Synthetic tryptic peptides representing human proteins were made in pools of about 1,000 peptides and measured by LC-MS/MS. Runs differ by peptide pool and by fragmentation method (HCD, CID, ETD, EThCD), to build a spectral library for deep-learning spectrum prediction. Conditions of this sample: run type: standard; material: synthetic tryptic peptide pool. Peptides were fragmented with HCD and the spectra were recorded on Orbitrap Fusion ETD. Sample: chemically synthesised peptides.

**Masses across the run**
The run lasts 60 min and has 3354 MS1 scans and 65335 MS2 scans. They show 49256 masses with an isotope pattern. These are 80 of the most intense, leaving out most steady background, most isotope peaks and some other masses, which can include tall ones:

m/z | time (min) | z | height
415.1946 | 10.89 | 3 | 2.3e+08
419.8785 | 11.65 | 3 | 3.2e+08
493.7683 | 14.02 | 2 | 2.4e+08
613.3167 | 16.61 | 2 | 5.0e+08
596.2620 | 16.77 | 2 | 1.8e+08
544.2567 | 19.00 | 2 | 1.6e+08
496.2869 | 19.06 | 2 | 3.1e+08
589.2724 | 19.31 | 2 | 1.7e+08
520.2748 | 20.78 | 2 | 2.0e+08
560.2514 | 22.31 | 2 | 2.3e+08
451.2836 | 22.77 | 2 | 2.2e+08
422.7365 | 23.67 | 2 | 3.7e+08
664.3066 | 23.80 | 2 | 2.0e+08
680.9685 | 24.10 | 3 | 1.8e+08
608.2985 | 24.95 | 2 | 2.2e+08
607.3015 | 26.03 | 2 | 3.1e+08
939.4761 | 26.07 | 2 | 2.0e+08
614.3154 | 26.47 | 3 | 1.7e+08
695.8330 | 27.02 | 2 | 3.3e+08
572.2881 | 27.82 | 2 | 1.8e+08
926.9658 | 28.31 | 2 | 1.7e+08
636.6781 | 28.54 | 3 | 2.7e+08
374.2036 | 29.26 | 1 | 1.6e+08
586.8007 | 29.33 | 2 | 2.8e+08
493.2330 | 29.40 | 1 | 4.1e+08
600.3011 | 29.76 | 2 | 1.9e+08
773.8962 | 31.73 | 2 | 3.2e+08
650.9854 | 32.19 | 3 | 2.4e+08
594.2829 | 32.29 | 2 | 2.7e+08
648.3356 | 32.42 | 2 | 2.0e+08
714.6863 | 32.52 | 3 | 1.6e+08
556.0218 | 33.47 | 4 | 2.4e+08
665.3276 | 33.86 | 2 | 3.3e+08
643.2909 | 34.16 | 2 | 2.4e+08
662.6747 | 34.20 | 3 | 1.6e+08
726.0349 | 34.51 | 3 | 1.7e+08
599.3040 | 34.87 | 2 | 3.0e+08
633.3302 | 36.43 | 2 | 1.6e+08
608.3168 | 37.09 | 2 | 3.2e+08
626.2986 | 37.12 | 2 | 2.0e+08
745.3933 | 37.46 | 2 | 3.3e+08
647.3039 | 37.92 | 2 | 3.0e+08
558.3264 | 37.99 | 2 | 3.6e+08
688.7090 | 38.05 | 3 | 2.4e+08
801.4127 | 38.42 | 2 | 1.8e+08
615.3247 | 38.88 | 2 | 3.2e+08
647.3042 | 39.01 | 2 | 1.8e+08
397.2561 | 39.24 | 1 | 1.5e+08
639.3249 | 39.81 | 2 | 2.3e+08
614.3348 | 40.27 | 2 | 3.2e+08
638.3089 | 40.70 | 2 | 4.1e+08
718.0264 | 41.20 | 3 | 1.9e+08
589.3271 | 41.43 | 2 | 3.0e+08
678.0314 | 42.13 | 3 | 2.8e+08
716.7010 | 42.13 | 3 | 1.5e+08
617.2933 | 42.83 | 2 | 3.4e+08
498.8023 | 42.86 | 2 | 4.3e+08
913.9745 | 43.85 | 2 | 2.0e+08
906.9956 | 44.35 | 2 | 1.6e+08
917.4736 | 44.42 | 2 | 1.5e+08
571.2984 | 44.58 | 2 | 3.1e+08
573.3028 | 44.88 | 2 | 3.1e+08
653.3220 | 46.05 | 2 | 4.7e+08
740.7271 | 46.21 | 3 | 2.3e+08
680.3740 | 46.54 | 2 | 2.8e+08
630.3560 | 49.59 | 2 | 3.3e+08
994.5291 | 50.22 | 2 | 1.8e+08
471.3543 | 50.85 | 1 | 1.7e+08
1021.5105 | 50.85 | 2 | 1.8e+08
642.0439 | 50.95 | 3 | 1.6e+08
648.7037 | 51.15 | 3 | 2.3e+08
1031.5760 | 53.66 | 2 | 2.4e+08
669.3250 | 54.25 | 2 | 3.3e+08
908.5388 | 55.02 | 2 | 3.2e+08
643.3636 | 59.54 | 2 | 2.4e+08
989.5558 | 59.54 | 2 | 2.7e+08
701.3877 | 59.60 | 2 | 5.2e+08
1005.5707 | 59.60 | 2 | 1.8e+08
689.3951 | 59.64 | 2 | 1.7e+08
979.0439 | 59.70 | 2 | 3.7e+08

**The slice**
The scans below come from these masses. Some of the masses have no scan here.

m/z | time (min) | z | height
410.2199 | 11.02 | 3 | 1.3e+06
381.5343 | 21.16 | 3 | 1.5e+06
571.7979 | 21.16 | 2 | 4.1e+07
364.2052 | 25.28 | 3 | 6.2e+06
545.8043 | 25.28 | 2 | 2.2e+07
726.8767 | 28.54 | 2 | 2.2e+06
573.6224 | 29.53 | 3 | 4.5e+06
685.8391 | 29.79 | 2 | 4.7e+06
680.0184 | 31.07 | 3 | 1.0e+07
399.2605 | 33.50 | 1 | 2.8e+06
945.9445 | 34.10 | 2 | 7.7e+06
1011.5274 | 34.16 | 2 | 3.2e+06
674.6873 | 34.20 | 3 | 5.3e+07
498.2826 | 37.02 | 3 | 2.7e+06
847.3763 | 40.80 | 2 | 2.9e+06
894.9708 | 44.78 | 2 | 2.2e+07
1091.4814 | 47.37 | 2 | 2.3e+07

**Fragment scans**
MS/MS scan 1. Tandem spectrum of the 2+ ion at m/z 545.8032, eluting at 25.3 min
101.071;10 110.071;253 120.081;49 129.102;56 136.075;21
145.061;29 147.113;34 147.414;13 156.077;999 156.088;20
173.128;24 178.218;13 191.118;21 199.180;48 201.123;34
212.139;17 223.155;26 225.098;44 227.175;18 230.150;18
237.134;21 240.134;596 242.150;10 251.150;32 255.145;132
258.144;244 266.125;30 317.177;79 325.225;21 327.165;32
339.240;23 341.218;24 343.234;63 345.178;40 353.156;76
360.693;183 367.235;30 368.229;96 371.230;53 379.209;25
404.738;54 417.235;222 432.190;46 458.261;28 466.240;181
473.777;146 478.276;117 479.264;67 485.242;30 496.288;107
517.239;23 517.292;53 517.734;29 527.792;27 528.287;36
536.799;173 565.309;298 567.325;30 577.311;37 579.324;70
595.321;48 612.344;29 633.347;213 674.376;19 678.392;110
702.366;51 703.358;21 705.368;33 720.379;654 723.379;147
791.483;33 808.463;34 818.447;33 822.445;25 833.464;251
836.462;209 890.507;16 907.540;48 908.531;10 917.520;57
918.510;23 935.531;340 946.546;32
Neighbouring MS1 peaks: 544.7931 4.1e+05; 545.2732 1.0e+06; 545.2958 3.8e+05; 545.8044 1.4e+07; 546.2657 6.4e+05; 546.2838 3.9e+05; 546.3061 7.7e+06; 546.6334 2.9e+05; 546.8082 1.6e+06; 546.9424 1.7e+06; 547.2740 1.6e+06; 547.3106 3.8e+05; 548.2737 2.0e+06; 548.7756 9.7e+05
Call: GSLISHQLVH
How sure: almost certain, 99%
Fragment ions: immonium Q (101.071), immonium H (110.071), b(2) (145.061), y(1) (156.077), int. SL-CO (173.128), int. LI-CO (199.180), int. SL (201.123), int. SH (225.098), int. LI (227.175), a(3) (230.150), y(2)-H2O (237.134), b(3)-H2O (240.134), int. QL (242.150), y(2) (255.145), b(3) (258.144), int. HQ (266.125), y(5)++ (317.177), int. QLV (341.218), a(4) (343.234), int. SHQ (353.156), y(6)++ (360.693), y(3) (368.229), b(4) (371.230), int. HQL (379.209), y(7)++ (417.235), b(5) (458.261), int. ISHQ (466.240), y(8)++ (473.777), y(4)-H2O (478.276), y(4)-NH3 (479.264), y(4) (496.288), y(9)++ (517.292), parent-H2O++ (536.799), a(6) (567.325), b(6)-H2O (577.311), b(6) (595.321), y(5) (633.347), y(6)-H2O (702.366), y(6)-NH3 (703.358), b(7)-H2O (705.368), y(6) (720.379), b(7) (723.379), a(8) (808.463), b(8)-H2O (818.447), y(7) (833.464), b(8) (836.462), a(9) (907.540), a(9) isotope (908.531), b(9)-H2O (917.520), b(9)-NH3 (918.510), b(9) (935.531), y(8) (946.546)

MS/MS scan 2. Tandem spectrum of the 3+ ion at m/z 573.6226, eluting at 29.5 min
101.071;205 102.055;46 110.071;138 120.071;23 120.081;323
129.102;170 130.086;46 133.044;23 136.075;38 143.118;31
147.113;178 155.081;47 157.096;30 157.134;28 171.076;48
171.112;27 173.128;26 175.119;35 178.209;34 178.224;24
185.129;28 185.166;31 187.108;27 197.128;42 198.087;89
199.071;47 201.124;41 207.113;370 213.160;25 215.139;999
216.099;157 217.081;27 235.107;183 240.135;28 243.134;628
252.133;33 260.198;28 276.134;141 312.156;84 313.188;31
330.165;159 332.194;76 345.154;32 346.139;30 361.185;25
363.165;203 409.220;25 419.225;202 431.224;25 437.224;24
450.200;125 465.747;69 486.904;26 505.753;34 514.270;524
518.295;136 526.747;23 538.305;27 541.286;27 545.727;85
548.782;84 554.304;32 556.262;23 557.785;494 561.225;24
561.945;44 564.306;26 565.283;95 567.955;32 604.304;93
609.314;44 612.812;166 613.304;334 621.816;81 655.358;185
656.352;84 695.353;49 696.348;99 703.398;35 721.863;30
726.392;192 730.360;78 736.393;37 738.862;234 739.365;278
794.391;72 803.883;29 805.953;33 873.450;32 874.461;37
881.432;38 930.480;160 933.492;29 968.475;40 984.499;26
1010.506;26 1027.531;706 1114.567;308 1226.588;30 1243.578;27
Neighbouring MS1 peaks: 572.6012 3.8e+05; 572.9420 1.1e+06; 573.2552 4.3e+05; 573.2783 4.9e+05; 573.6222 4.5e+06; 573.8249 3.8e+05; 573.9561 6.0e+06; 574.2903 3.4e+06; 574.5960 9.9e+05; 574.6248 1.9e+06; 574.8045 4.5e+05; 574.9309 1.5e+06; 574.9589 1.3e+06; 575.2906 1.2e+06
Call: LESFQSPGFAHVSGQK
How sure: almost certain, 99%
Fragment ions: immonium Q (101.071), immonium E (102.055), immonium H (110.071), immonium F (120.081), y(1)-H2O (129.102), y(1)-NH3 (130.086), y(1) (147.113), int. PG (155.081), int. VS (187.108), int. QS-H2O (198.087), int. ES-H2O (199.071), int. SF-CO (207.113), a(2) (215.139), int. QS (216.099), int. ES (217.081), int. SF (235.107), b(2) (243.134), int. FQ (276.134), b(3)-H2O (312.156), b(3) (330.165), y(3) (332.194), int. SFQ-H2O (345.154), int. SFQ (363.165), y(4) (419.225), int. SFQS (450.200), y(9)++ (465.747), y(10)-NH3++ (505.753), y(10)++ (514.270), y(5) (518.295), y(11)-H2O++ (548.782), y(11)++ (557.785), parent-NH3+++ (567.955), int. PGFAHV (609.314), y(12)-H2O++ (612.812), y(12)-NH3++ (613.304), y(12)++ (621.816), y(6) (655.358), y(6) isotope (656.352), y(13)++ (695.353), y(7) (726.392), y(14)-NH3++ (730.360), y(14)++ (738.862), y(14)++ isotope (739.365), y(15)-H2O++ (794.391), y(8) (873.450), y(9) (930.480), y(10)-NH3 (1010.506), y(10) (1027.531), y(11) (1114.567)

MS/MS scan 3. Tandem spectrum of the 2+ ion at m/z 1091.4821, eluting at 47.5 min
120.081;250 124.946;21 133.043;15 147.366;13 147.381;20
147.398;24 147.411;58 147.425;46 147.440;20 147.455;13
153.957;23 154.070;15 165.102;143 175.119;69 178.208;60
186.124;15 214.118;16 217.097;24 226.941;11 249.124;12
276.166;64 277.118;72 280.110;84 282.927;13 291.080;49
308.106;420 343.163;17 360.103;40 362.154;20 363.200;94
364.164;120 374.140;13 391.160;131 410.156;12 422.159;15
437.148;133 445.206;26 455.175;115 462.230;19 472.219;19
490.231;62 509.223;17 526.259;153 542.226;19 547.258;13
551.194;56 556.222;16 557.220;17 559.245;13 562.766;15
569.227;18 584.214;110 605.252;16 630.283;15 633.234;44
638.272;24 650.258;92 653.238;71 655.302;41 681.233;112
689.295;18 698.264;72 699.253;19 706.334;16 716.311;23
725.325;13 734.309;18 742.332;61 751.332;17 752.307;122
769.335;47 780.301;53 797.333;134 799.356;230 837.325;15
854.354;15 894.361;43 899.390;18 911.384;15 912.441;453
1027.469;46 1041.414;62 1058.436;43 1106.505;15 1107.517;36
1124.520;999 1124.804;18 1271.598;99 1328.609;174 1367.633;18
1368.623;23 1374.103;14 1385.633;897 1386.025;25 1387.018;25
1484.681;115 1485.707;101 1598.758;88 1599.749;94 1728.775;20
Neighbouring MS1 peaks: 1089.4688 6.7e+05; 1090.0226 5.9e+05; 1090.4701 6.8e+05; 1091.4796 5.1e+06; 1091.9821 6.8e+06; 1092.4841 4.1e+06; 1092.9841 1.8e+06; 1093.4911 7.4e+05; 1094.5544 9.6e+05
Call: FC(+57.02)FENVGGFPDLGSEYSTR
How sure: almost certain, 99%
Fragment ions: immonium F (120.081), immonium C(cam) (133.043), y(1) (175.119), int. NV-CO (186.124), int. NV (214.118), int. FE-CO (249.124), y(2) (276.166), int. FE (277.118), a(2) (280.110), b(2) (308.106), int. ENV (343.163), y(3) (363.200), int. FEN (391.160), int. C(+57.02)FE (437.148), b(3) (455.175), int. FENV (490.231), y(4)-NH3 (509.223), y(4) (526.259), int. C(+57.02)FEN (551.194), a(4) (556.222), y(10)++ (562.766), b(4) (584.214), y(5)-NH3 (638.272), y(5) (655.302), b(5)-NH3 (681.233), b(5) (698.264), y(6)-NH3 (725.325), y(6) (742.332), a(6) (769.335), b(6)-NH3 (780.301), b(6) (797.333), y(7) (799.356), b(7)-NH3 (837.325), b(7) (854.354), b(8)-NH3 (894.361), b(8) (911.384), y(8) (912.441), y(9) (1027.469), b(9)-NH3 (1041.414), b(9) (1058.436), y(10)-H2O (1106.505), y(10)-NH3 (1107.517), y(10) (1124.520), y(11) (1271.598), y(12) (1328.609), y(13)-H2O (1367.633), y(13)-NH3 (1368.623), y(13) (1385.633), y(14) (1484.681), y(14) isotope (1485.707), y(15) (1598.758), y(15) isotope (1599.749)

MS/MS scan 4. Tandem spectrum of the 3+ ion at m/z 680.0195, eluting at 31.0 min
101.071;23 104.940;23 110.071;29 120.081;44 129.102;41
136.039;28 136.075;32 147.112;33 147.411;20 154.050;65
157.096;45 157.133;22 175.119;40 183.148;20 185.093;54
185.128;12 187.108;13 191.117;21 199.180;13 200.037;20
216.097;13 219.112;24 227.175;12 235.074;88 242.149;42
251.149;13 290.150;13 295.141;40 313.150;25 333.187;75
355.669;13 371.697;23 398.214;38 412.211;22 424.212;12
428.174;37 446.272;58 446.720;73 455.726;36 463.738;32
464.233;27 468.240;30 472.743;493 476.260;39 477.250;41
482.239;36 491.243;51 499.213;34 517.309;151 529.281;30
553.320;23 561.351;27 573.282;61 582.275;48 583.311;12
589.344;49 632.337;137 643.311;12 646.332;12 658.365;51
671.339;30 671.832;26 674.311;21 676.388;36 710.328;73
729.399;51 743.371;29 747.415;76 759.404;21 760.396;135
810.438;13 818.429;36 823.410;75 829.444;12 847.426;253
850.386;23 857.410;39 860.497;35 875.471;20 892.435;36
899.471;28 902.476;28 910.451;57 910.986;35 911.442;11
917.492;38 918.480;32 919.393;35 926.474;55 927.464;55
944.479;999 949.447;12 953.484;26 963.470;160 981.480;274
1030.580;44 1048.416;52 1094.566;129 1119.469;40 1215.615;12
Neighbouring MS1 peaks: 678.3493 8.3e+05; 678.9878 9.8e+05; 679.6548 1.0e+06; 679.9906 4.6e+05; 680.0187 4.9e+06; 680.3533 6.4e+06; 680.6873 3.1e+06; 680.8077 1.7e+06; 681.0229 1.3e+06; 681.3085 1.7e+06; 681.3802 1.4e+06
Call: SM(+15.99)PLHQISAIPSQDAISAR
How sure: almost certain, 99%
Fragment ions: immonium Q (101.071), immonium H (110.071), int. PS-CO (157.096), int. AI-CO (157.133), y(1) (175.119), int. PS (185.093), int. AI (185.128), int. SQ (216.097), b(2) (235.074), int. QI (242.149), int. LH (251.149), int. PSQ-H2O (295.141), int. PSQ (313.150), y(3) (333.187), b(6)++ (355.669), y(7)-H2O++ (371.697), b(7)++ (412.211), y(8)++ (424.212), int. PSQD (428.174), y(4) (446.272), b(8)-H2O++ (446.720), b(8)++ (455.726), y(9)-H2O++ (463.738), y(9)-NH3++ (464.233), y(9)++ (472.743), int. PLHQ (476.260), b(9)-H2O++ (482.239), b(9)++ (491.243), int. PSQDA (499.213), y(5) (517.309), y(10)++ (529.281), b(5) (582.275), int. PLHQI (589.344), y(6) (632.337), b(6)-CH4SO (646.332), b(6) (710.328), y(7)-NH3 (743.371), b(7)-CH4SO (759.404), y(7) (760.396), b(7) (823.410), y(8) (847.426), b(8)-H2O (892.435), b(8) (910.451), b(8) isotope (911.442), b(9)-CH4SO (917.492), b(9)-CH4SO isotope (918.480), y(9)-H2O (926.474), y(9)-NH3 (927.464), y(9) (944.479), a(9) (953.484), b(9)-H2O (963.470), b(9) (981.480), b(10)-CH4SO (1030.580), b(10) (1094.566)

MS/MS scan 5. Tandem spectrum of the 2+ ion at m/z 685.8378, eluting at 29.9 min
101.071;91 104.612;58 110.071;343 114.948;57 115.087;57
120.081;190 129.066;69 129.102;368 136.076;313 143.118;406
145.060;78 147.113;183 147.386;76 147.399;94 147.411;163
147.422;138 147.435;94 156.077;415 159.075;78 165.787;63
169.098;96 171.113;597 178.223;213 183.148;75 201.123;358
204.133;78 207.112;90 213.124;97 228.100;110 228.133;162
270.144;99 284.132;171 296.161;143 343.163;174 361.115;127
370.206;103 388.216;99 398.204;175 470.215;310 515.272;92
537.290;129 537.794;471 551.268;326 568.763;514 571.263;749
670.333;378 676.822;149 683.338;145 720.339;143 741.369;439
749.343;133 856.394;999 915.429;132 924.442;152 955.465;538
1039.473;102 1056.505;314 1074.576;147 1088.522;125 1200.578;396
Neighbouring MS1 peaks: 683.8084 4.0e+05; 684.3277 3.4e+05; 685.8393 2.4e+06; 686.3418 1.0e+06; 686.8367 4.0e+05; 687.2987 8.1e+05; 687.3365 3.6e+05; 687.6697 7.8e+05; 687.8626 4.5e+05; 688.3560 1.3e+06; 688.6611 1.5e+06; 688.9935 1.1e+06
Call: VAGSTVDAVTWQH
How sure: almost certain, 99%
Fragment ions: immonium Q (101.071), immonium H (110.071), int. AG (129.066), a(2) (143.118), int. GS (145.060), y(1) (156.077), b(2) (171.113), int. TV (201.123), b(3) (228.133), y(2) (284.132), b(5)-H2O (398.204), y(3) (470.215), y(4) (571.263), y(5) (670.333), b(8)-H2O (683.338), y(6) (741.369), y(7) (856.394), y(8) (955.465), y(9)-NH3 (1039.473), y(9) (1056.505), y(11) (1200.578)

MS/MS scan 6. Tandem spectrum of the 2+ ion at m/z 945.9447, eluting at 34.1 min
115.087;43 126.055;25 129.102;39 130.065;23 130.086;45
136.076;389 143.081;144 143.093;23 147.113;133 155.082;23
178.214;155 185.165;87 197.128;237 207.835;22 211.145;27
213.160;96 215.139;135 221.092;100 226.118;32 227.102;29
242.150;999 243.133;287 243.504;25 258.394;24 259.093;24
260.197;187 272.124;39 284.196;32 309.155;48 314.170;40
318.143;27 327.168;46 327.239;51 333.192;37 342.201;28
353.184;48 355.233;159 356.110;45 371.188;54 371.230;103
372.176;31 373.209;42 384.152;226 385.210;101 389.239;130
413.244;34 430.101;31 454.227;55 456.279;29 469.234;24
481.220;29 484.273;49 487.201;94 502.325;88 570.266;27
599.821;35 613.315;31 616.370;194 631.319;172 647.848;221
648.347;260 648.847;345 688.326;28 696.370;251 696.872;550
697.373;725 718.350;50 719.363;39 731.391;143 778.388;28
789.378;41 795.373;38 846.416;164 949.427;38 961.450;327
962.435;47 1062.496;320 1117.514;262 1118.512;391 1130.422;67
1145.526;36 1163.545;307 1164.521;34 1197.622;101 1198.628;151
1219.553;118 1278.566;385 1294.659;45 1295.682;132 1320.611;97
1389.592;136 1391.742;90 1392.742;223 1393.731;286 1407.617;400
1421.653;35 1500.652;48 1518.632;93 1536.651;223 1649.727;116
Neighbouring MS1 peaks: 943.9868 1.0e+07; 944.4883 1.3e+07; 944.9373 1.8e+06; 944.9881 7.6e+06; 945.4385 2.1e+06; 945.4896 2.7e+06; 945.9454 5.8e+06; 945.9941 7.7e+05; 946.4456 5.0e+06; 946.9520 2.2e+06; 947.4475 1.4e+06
Call: AAVLEEDTTDDDNLELK
How sure: almost certain, 99%
Fragment ions: a(2) (115.087), y(1)-H2O (129.102), y(1)-NH3 (130.086), b(2) (143.081), y(1) (147.113), b(3) (242.150), y(2) (260.197), int. AVL (284.196), a(4) (327.239), int. VLE (342.201), b(4) (355.233), y(3)-H2O (371.230), int. LEE (372.176), y(3) (389.239), int. AVLE (413.244), a(5) (456.279), y(8)++ (481.220), b(5) (484.273), int. LEED (487.201), y(4) (502.325), b(6) (613.315), y(5) (616.370), y(6) (731.391), y(7) (846.416), y(8) (961.450), y(9) (1062.496), y(10)-H2O (1145.526), y(10) (1163.545), y(11) (1278.566), b(13) (1389.592), y(12) (1407.617), y(13)-H2O (1518.632), y(13) (1536.651), y(14) (1649.727)

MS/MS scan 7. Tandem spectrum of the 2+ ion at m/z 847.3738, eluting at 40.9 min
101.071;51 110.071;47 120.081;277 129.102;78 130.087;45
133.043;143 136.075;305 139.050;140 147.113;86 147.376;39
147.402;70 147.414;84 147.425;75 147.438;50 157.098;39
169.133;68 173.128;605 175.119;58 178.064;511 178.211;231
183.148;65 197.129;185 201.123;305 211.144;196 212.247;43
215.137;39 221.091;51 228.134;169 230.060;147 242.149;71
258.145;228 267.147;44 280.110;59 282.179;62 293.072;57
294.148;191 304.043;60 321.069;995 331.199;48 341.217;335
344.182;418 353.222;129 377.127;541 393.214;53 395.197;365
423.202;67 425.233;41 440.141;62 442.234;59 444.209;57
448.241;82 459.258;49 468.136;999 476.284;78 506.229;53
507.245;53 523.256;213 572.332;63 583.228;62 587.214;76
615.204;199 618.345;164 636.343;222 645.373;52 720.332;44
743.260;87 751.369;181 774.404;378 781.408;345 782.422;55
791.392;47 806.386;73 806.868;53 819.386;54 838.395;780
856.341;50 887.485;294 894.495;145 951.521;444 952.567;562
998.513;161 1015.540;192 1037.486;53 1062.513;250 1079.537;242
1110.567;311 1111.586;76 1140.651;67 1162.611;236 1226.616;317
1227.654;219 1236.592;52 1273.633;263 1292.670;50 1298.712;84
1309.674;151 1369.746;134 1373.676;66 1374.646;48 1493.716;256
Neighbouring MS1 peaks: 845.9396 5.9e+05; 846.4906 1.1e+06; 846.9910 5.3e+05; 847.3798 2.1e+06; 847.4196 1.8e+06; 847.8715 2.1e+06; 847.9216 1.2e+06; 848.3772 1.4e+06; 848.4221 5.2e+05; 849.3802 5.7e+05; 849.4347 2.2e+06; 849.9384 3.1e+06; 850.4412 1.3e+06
Call: C(+57.02)C(+57.02)FFQISDIQTM(+15.99)K
How sure: almost certain, 99%
Fragment ions: immonium Q (101.071), immonium F (120.081), y(1)-H2O (129.102), y(1)-NH3 (130.087), a(1) (133.043), y(1) (147.113), a(2) (293.072), y(2) (294.148), b(2) (321.069), y(3)-CH4SO (331.199), y(3) (395.197), int. FFQ (423.202), a(3) (440.141), int. QISD (444.209), y(4)-CH4SO (459.258), b(3) (468.136), y(4)-NH3 (506.229), y(4) (523.256), y(5)-CH4SO (572.332), int. C(+57.02)FFQ (583.228), a(4) (587.214), b(4) (615.204), y(5) (636.343), b(5) (743.260), y(6) (751.369), y(7)-CH4SO (774.404), y(7) (838.395), b(6) (856.341), y(8)-CH4SO (887.485), y(9)-CH4SO (1015.540), y(9)-NH3 (1062.513), y(9) (1079.537), y(10)-CH4SO (1162.611), y(10) (1226.616), y(11)-CH4SO (1309.674), y(11) (1373.676)

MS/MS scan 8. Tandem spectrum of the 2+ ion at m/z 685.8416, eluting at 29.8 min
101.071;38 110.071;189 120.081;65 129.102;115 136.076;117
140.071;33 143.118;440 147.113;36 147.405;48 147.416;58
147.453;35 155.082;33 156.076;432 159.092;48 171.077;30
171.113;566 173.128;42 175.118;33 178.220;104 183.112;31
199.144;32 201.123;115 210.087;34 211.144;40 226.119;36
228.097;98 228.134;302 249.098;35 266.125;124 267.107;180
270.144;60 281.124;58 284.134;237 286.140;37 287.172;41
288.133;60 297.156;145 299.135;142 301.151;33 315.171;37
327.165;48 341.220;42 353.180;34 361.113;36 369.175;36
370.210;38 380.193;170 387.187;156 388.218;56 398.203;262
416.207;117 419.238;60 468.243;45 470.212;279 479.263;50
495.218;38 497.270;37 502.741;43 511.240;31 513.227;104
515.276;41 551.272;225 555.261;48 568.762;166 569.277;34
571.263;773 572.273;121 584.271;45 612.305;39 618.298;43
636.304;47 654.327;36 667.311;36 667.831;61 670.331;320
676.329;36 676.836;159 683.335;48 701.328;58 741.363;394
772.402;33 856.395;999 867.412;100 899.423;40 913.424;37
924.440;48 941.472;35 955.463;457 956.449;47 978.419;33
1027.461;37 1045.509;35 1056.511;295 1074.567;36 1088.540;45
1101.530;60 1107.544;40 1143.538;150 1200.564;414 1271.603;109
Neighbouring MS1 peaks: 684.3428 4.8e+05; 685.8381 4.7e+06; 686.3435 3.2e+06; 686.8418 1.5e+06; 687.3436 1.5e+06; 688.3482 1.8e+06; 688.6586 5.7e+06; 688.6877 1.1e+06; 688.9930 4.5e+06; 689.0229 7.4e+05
The same precursor as scan 5 and at about the same time. The peaks in common include that scan's y(3), y(4), y(5), y(6), y(7), y(8), y(9) and y(11).
Call: VAGSTVDAVTWQH
How sure: almost certain, 99%
Fragment ions: immonium Q (101.071), immonium H (110.071), a(2) (143.118), y(1) (156.076), immonium W (159.092), b(2) (171.113), int. TV-CO (173.128), int. TV-H2O (183.112), int. TV (201.123), b(3) (228.134), y(2)-H2O (266.125), y(2)-NH3 (267.107), y(2) (284.134), int. VDA (286.140), a(4) (287.172), int. TW (288.133), b(4)-H2O (297.156), b(4) (315.171), int. TVDA (387.187), a(5) (388.218), b(5)-H2O (398.203), b(5) (416.207), y(3) (470.212), b(6)-H2O (497.270), b(6) (515.276), y(4) (571.263), y(10)++ (572.273), b(7)-H2O (612.305), y(12)++ (636.304), y(5) (670.331), parent-H2O++ (676.836), b(8)-H2O (683.335), y(6) (741.363), y(7) (856.395), y(8) (955.463), y(9) (1056.511), y(10) (1143.538), y(11) (1200.564), y(12) (1271.603)

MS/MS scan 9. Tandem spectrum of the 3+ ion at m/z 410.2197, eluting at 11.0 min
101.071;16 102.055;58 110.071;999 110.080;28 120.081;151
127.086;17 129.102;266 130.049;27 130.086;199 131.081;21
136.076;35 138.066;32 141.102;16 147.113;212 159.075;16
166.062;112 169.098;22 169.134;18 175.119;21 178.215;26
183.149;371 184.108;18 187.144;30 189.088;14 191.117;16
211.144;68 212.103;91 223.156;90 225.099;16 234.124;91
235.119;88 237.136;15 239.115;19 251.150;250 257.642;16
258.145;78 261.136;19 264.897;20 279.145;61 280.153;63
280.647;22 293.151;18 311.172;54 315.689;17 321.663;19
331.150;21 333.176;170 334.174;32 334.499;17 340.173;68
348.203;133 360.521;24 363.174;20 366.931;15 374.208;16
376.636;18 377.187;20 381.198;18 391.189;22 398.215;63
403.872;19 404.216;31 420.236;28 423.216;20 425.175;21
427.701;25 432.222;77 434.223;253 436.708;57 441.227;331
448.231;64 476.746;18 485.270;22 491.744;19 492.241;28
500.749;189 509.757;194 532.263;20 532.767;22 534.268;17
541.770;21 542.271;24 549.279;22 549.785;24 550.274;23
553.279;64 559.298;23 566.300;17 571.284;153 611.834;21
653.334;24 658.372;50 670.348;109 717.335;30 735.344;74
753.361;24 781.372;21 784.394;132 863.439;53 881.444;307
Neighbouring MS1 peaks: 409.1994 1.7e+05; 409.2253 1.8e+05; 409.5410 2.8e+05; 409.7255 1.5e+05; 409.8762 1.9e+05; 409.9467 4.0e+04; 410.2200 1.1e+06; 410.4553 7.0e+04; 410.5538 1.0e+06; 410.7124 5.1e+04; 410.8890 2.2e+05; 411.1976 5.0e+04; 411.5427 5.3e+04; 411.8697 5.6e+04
Call: PLHPNVHTGEK
How sure: almost certain, 99%
Fragment ions: immonium E (102.055), immonium H (110.071), y(1)-H2O (129.102), y(1)-NH3 (130.086), int. TG-CO (131.081), y(1) (147.113), int. TG (159.075), a(2) (183.149), int. PN-CO (184.108), b(2) (211.144), int. PN (212.103), int. LH-CO (223.156), int. HP (235.119), int. VH (237.136), int. HT (239.115), int. LH (251.150), y(2)-H2O (258.145), b(5)++ (280.153), int. PNV (311.172), y(3) (333.176), y(3) isotope (334.174), y(9)+++ (340.173), b(3) (348.203), b(7)++ (398.215), parent-H2O+++ (404.216), int. HTGE (425.175), y(8)-H2O++ (432.222), y(4) (434.223), y(8)++ (441.227), int. HPNV (448.231), y(9)-H2O++ (500.749), y(9)++ (509.757), b(10)-H2O++ (532.767), b(10)++ (541.770), b(5)-NH3 (542.271), int. PNVHT (549.279), y(5)-H2O (553.279), b(5) (559.298), y(10)++ (566.300), y(5) (571.284), y(6)-NH3 (653.334), b(6) (658.372), y(6) (670.348), y(7) (784.394), y(8)-H2O (863.439), y(8) (881.444)

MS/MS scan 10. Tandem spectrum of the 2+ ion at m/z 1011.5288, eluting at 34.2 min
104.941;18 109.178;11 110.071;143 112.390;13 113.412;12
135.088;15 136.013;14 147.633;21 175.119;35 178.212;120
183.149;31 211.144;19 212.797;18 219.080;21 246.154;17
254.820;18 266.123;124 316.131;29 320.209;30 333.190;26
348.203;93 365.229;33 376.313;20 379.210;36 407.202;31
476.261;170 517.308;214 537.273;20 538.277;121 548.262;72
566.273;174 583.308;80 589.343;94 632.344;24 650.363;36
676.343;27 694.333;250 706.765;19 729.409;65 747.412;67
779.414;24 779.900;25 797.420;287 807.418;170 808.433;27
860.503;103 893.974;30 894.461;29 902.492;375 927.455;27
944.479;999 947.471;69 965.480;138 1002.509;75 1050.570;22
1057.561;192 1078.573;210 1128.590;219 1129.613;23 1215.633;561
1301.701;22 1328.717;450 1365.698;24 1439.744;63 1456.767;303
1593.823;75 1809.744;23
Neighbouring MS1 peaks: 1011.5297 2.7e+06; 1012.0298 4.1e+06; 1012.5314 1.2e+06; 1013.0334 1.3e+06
Compared with scan 4, the neutral mass is about 15.99 Da lighter. Shared peaks include scan 4's y(1), y(3), y(5), y(6) and y(9). Shifted by that mass: that scan's b(2) to 219.080, b(5) to 566.273, b(6) to 694.333, b(7) to 807.418, b(8) to 894.461.
Call: SMPLHQISAIPSQDAISAR
How sure: almost certain, 99%
Fragment ions: immonium H (110.071), y(1) (175.119), int. PL-CO (183.149), int. PL (211.144), b(2) (219.080), y(2) (246.154), int. HQ (266.123), b(3) (316.131), y(3) (333.190), int. PLH (348.203), int. LHQ (379.210), int. PLHQ (476.261), y(5) (517.308), a(5) (538.277), b(5)-H2O (548.262), b(5) (566.273), int. PLHQI (589.343), y(6) (632.344), b(6) (694.333), a(7) (779.414), b(15)-H2O++ (779.900), y(15)++ (797.420), b(7) (807.418), b(7) isotope (808.433), y(17)-NH3++ (893.974), b(8) (894.461), y(17)++ (902.492), y(9)-NH3 (927.455), y(9) (944.479), b(9)-H2O (947.471), b(9) (965.480), parent-H2O++ (1002.509), a(10) (1050.570), y(10) (1057.561), b(10) (1078.573), y(11) (1128.590), y(12) (1215.633), y(13) (1328.717), y(14)-NH3 (1439.744), y(14) (1456.767), y(15) (1593.823)

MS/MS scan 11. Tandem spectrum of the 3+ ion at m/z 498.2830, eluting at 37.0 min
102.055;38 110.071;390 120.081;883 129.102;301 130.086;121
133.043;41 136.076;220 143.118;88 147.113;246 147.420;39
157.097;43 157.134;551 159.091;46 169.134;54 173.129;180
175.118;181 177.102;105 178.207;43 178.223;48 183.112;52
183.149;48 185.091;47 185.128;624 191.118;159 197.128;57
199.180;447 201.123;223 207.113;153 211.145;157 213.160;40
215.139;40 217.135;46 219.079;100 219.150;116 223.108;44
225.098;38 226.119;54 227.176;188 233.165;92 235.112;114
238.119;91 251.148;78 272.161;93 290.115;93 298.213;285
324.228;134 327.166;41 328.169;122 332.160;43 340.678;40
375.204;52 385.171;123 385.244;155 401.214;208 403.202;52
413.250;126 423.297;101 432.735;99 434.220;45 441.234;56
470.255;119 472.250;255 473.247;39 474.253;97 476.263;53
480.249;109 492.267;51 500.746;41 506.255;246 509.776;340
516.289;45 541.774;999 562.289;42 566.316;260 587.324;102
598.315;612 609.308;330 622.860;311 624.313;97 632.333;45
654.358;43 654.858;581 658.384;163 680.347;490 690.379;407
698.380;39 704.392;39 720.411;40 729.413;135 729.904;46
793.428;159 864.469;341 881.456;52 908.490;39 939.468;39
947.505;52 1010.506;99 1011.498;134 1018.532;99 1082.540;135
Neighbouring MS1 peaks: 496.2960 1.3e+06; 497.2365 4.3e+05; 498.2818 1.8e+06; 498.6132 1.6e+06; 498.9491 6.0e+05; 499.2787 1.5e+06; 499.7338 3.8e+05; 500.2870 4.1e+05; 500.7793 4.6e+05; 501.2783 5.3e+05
Call: IALIAM(+15.99)AIAHAPER
How sure: almost certain, 99%
Fragment ions: immonium E (102.055), immonium H (110.071), a(2) (157.134), y(1) (175.118), b(2) (185.128), int. LI-CO (199.180), int. AM(+15.99) (219.079), int. LI (227.176), int. AM(+15.99)A (290.115), b(3) (298.213), y(6)-NH3++ (332.160), y(6)++ (340.678), y(3) (401.214), int. IAM(+15.99)A (403.202), y(8)++ (432.735), y(4) (472.250), y(4) isotope (473.247), y(9)-CH4SO++ (474.253), y(9)++ (506.255), y(10)-CH4SO++ (509.776), y(10)++ (541.774), y(11)-CH4SO++ (566.316), y(11)++ (598.315), y(5) (609.308), y(12)-CH4SO++ (622.860), y(12)++ (654.858), y(13)-CH4SO++ (658.384), y(6) (680.347), y(13)++ (690.379), y(7) (793.428), y(8) (864.469), y(9)-CH4SO (947.505), y(9) (1011.498), y(10)-CH4SO (1018.532), y(10) (1082.540)

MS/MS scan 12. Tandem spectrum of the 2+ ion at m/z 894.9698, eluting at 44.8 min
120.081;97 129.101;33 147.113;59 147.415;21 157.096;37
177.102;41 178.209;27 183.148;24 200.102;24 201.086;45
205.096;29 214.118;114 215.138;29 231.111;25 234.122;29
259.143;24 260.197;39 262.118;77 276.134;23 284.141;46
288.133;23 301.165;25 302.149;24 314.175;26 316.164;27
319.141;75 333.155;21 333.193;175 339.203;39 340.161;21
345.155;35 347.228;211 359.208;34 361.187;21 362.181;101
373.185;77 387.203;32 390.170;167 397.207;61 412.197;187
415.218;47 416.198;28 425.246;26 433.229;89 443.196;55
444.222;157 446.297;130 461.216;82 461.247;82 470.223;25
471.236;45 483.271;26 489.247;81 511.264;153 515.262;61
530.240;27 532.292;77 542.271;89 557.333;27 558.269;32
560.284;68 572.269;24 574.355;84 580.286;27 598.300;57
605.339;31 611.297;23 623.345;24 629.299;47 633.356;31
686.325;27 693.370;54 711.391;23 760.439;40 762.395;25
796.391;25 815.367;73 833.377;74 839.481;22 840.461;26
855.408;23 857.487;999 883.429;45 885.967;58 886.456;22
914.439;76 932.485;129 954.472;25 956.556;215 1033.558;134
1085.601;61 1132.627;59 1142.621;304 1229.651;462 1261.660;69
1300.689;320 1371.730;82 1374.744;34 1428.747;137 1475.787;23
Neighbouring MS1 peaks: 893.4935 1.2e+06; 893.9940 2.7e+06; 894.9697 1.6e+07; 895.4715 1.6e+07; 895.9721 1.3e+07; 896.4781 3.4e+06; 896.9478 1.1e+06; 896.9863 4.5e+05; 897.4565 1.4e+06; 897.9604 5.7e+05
Call: VGGFGAASGEVPWQVSLK
How sure: almost certain, 99%
Fragment ions: immonium F (120.081), a(2) (129.101), y(1) (147.113), b(2) (157.096), int. GF-CO (177.102), int. GAA (200.102), int. GF (205.096), b(3) (214.118), y(2) (260.197), int. GGF (262.118), int. FGA (276.134), int. PW (284.141), int. GGFG (319.141), int. GFGA (333.155), a(4) (333.193), y(3) (347.228), b(4) (361.187), int. PWQ (412.197), y(4) (446.297), a(6) (461.247), b(6)-H2O (471.236), b(6) (489.247), int. VPWQ (511.264), a(7) (532.292), b(7)-H2O (542.271), y(5)-NH3 (557.333), b(7) (560.284), y(5) (574.355), int. PWQVS (598.300), b(8)-H2O (629.299), b(9)-H2O (686.325), int. PWQVSL (711.391), y(6) (760.439), b(10)-H2O (815.367), b(10) (833.377), y(7)-H2O (839.481), y(7)-NH3 (840.461), y(7) (857.487), parent-H2O++ (885.967), parent-NH3++ (886.456), b(11)-H2O (914.439), y(8) (956.556), y(9) (1085.601), y(10) (1142.621), y(11) (1229.651), y(12) (1300.689), y(13) (1371.730), y(14) (1428.747)

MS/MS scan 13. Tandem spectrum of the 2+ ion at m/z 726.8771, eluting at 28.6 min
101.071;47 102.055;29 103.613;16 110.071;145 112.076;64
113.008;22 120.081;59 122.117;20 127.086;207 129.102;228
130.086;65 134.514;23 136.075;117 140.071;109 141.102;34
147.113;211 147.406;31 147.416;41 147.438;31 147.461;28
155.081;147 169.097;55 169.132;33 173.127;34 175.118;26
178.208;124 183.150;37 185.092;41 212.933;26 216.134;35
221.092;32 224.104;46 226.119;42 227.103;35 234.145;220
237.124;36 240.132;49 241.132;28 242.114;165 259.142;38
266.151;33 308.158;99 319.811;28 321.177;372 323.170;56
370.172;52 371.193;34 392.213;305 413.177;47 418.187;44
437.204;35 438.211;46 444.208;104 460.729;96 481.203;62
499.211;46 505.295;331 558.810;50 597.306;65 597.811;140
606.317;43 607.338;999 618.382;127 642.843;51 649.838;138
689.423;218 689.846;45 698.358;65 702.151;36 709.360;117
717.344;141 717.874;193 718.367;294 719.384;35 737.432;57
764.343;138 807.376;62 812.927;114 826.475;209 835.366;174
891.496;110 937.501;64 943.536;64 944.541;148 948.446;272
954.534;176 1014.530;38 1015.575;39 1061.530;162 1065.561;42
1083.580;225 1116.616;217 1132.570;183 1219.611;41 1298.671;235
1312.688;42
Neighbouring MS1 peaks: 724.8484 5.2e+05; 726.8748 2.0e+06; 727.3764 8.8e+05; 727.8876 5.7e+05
Call: GPSQEQHAILASSK
How sure: almost certain, 99%
Fragment ions: immonium Q (101.071), immonium E (102.055), immonium H (110.071), a(2) (127.086), y(1)-H2O (129.102), y(1)-NH3 (130.086), y(1) (147.113), b(2) (155.081), int. PS (185.092), y(2)-H2O (216.134), b(3)-H2O (224.104), y(2) (234.145), b(3) (242.114), y(3) (321.177), b(4) (370.172), y(4) (392.213), b(8)++ (418.187), b(5)-H2O (481.203), b(5) (499.211), y(5) (505.295), y(11)-H2O++ (597.306), y(11)-NH3++ (597.811), y(11)++ (606.317), y(6) (618.382), y(12)++ (649.838), y(7) (689.423), y(13)-NH3++ (689.846), y(13)++ (698.358), parent-H2O++ (717.874), parent-NH3++ (718.367), b(7) (764.343), a(8) (807.376), y(8) (826.475), b(8) (835.366), y(9)-NH3 (937.501), b(9) (948.446), y(9) (954.534), b(10) (1061.530), y(10)-H2O (1065.561), y(10) (1083.580), b(11) (1132.570), b(12) (1219.611), y(12) (1298.671)

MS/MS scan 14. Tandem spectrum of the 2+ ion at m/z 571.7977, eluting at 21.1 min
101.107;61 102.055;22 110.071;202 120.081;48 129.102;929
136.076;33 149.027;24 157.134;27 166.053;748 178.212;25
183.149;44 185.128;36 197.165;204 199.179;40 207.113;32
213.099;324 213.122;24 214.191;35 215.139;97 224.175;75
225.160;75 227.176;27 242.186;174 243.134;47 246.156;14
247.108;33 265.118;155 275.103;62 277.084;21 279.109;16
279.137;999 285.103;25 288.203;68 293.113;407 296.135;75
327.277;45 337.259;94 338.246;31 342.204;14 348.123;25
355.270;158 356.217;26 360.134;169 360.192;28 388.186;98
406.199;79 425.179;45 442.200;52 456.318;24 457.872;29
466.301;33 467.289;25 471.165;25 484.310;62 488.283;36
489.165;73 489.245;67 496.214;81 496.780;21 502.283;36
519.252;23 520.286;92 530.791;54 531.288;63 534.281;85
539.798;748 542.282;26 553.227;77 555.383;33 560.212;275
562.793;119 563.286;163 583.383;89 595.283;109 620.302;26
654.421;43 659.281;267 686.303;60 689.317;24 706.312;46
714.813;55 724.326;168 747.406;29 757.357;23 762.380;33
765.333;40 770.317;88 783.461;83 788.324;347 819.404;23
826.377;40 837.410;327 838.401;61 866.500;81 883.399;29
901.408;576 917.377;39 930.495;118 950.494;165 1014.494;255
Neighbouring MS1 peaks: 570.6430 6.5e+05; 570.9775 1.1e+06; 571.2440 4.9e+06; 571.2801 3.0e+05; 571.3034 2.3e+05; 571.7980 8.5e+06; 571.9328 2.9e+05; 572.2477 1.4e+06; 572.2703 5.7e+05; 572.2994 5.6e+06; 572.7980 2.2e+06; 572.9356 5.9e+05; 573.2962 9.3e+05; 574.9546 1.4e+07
Call: KLIEVAEM(+15.99)HG
How sure: almost certain, 99%
Fragment ions: a(1) (101.107), immonium E (102.055), immonium H (110.071), y(2) (213.099), a(2) (214.191), b(2)-H2O (224.175), b(2)-NH3 (225.160), b(2) (242.186), y(3)-CH4SO (296.135), a(3) (327.277), b(3)-H2O (337.259), b(3)-NH3 (338.246), int. IEV (342.204), int. AEM(+15.99) (348.123), b(3) (355.270), int. LIE (356.217), y(3) (360.134), y(4)-CH4SO (425.179), y(8)-H2O++ (442.200), a(4) (456.318), b(4)-H2O (466.301), b(4)-NH3 (467.289), y(4)-H2O (471.165), b(4) (484.310), y(5)-CH4SO (496.214), b(9)++ (534.281), parent-CH4SO++ (539.798), a(5) (555.383), y(5) (560.212), parent-H2O++ (562.793), parent-NH3++ (563.286), b(5) (583.383), y(6)-CH4SO (595.283), b(6) (654.421), y(6) (659.281), y(7)-CH4SO (724.326), y(7)-H2O (770.317), b(7) (783.461), y(7) (788.324), y(8)-CH4SO (837.410), y(8)-CH4SO isotope (838.401), b(8)-CH4SO (866.500), y(8)-H2O (883.399), y(8) (901.408), b(8) (930.495), y(9)-CH4SO (950.494), y(9) (1014.494)

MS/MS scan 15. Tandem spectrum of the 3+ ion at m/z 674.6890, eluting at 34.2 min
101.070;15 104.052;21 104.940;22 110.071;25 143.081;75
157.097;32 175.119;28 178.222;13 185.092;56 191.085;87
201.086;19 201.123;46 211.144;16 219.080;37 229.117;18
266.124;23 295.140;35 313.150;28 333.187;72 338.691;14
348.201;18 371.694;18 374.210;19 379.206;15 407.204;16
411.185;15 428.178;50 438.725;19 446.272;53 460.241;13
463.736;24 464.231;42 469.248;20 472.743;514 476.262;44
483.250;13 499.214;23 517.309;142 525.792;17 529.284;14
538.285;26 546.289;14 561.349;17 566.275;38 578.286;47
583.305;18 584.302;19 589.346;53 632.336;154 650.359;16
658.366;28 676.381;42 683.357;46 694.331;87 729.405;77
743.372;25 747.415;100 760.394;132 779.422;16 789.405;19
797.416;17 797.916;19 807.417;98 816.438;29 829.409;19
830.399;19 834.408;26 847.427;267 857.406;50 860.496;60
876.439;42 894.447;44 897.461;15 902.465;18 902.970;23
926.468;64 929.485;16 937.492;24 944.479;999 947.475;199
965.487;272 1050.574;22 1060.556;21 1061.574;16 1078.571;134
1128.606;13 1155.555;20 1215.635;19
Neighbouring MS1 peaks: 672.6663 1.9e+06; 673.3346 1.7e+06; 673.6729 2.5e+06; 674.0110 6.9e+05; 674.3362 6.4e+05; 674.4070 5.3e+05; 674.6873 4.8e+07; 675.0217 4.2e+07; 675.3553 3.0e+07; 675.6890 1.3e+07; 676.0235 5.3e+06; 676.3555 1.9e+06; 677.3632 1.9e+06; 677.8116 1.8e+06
Same neutral mass as scan 10, in a different charge state and at about the same time. The peaks in common include scan 10's y(1), y(3), y(5), y(6), y(9), y(11), y(12) and y(15)++.
Call: SMPLHQISAIPSQDAISAR
How sure: almost certain, 99%
Fragment ions: immonium Q (101.070), immonium M (104.052), immonium H (110.071), int. PS-CO (157.097), y(1) (175.119), int. PS (185.092), a(2) (191.085), int. IS (201.123), int. PL (211.144), b(2) (219.080), int. HQ (266.124), int. PSQ-H2O (295.140), int. PSQ (313.150), y(3) (333.187), int. PLH (348.201), y(7)-H2O++ (371.694), int. LHQ (379.206), int. PSQD (428.178), b(8)-H2O++ (438.725), y(4) (446.272), y(9)-H2O++ (463.736), y(9)-NH3++ (464.231), y(9)++ (472.743), int. PLHQ (476.262), b(9)++ (483.250), int. PSQDA (499.214), y(5) (517.309), y(10)++ (529.284), a(5) (538.285), b(5) (566.275), int. PLHQI (589.346), y(6) (632.336), int. PLHQIS (676.381), b(6) (694.331), y(7)-NH3 (743.372), y(7) (760.394), a(7) (779.422), b(7)-H2O (789.405), y(15)++ (797.416), y(15)++ isotope (797.916), b(7) (807.417), y(8)-H2O (829.409), y(8)-NH3 (830.399), y(8) (847.427), b(8)-H2O (876.439), b(8) (894.447), y(9)-H2O (926.468), a(9) (937.492), y(9) (944.479), b(9)-H2O (947.475), b(9) (965.487), a(10) (1050.574), b(10)-H2O (1060.556), b(10)-H2O isotope (1061.574), b(10) (1078.571), y(11) (1128.606), y(12) (1215.635)

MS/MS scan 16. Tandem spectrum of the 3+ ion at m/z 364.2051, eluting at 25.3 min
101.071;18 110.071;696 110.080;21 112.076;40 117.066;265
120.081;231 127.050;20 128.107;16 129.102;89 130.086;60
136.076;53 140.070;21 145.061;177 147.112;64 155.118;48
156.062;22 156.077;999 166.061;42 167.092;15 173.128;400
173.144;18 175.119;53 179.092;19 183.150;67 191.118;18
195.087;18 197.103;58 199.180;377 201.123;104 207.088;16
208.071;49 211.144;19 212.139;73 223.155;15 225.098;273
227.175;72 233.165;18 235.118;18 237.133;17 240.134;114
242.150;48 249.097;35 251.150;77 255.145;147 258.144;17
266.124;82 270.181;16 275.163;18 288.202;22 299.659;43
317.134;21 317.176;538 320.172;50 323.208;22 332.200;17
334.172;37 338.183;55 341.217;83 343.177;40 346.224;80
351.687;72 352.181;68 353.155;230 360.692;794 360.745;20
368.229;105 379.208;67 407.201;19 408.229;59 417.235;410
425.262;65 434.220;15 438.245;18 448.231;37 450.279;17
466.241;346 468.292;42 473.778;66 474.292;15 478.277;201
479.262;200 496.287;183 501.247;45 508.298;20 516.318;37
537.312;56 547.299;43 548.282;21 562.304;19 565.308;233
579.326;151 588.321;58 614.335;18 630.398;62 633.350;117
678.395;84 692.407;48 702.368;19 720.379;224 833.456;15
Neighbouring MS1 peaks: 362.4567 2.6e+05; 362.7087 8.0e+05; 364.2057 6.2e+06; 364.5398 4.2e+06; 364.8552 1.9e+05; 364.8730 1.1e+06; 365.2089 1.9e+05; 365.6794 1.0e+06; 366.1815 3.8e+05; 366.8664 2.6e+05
Same neutral mass as scan 1, at another charge and at about the same time. Recurring here: scan 1's y(4), y(5), y(5)++, y(6), y(6)++, y(7), y(7)++ and y(8)++.
Call: GSLISHQLVH
How sure: almost certain, 99%
Fragment ions: immonium Q (101.071), immonium H (110.071), a(2) (117.066), b(2)-H2O (127.050), b(2) (145.061), y(1) (156.077), int. SL-CO (173.128), int. SH-CO (197.103), int. LI-CO (199.180), int. SL (201.123), int. SH-H2O (207.088), int. SH (225.098), int. LI (227.175), y(2)-H2O (237.133), b(3)-H2O (240.134), int. QL (242.150), y(2) (255.145), b(3) (258.144), int. HQ (266.124), y(5)++ (317.176), int. ISH-H2O (320.172), int. ISH (338.183), int. QLV (341.217), y(6)-H2O++ (351.687), y(6)-NH3++ (352.181), int. SHQ (353.155), y(6)++ (360.692), y(3) (368.229), int. HQL (379.208), y(7)-H2O++ (408.229), y(7)++ (417.235), int. ISHQ (466.241), y(8)++ (473.778), y(4)-H2O (478.277), y(4)-NH3 (479.262), y(4) (496.287), y(5) (633.350), y(6)-H2O (702.368), y(6) (720.379), y(7) (833.456)

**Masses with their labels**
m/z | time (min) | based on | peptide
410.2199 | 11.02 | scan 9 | PLHPNVHTGEK
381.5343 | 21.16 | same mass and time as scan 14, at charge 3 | KLIEVAEM(+15.99)HG
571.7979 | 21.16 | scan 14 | KLIEVAEM(+15.99)HG
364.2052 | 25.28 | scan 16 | GSLISHQLVH
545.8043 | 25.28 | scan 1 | GSLISHQLVH
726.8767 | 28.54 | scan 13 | GPSQEQHAILASSK
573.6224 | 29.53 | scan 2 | LESFQSPGFAHVSGQK
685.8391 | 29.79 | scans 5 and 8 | VAGSTVDAVTWQH
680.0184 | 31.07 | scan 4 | SM(+15.99)PLHQISAIPSQDAISAR
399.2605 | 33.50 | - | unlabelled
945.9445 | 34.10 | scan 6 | AAVLEEDTTDDDNLELK
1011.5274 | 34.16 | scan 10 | SMPLHQISAIPSQDAISAR
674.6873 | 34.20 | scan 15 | SMPLHQISAIPSQDAISAR
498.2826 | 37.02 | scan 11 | IALIAM(+15.99)AIAHAPER
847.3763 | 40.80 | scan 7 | C(+57.02)C(+57.02)FFQISDIQTM(+15.99)K
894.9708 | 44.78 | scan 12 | VGGFGAASGEVPWQVSLK
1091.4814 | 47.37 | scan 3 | FC(+57.02)FENVGGFPDLGSEYSTR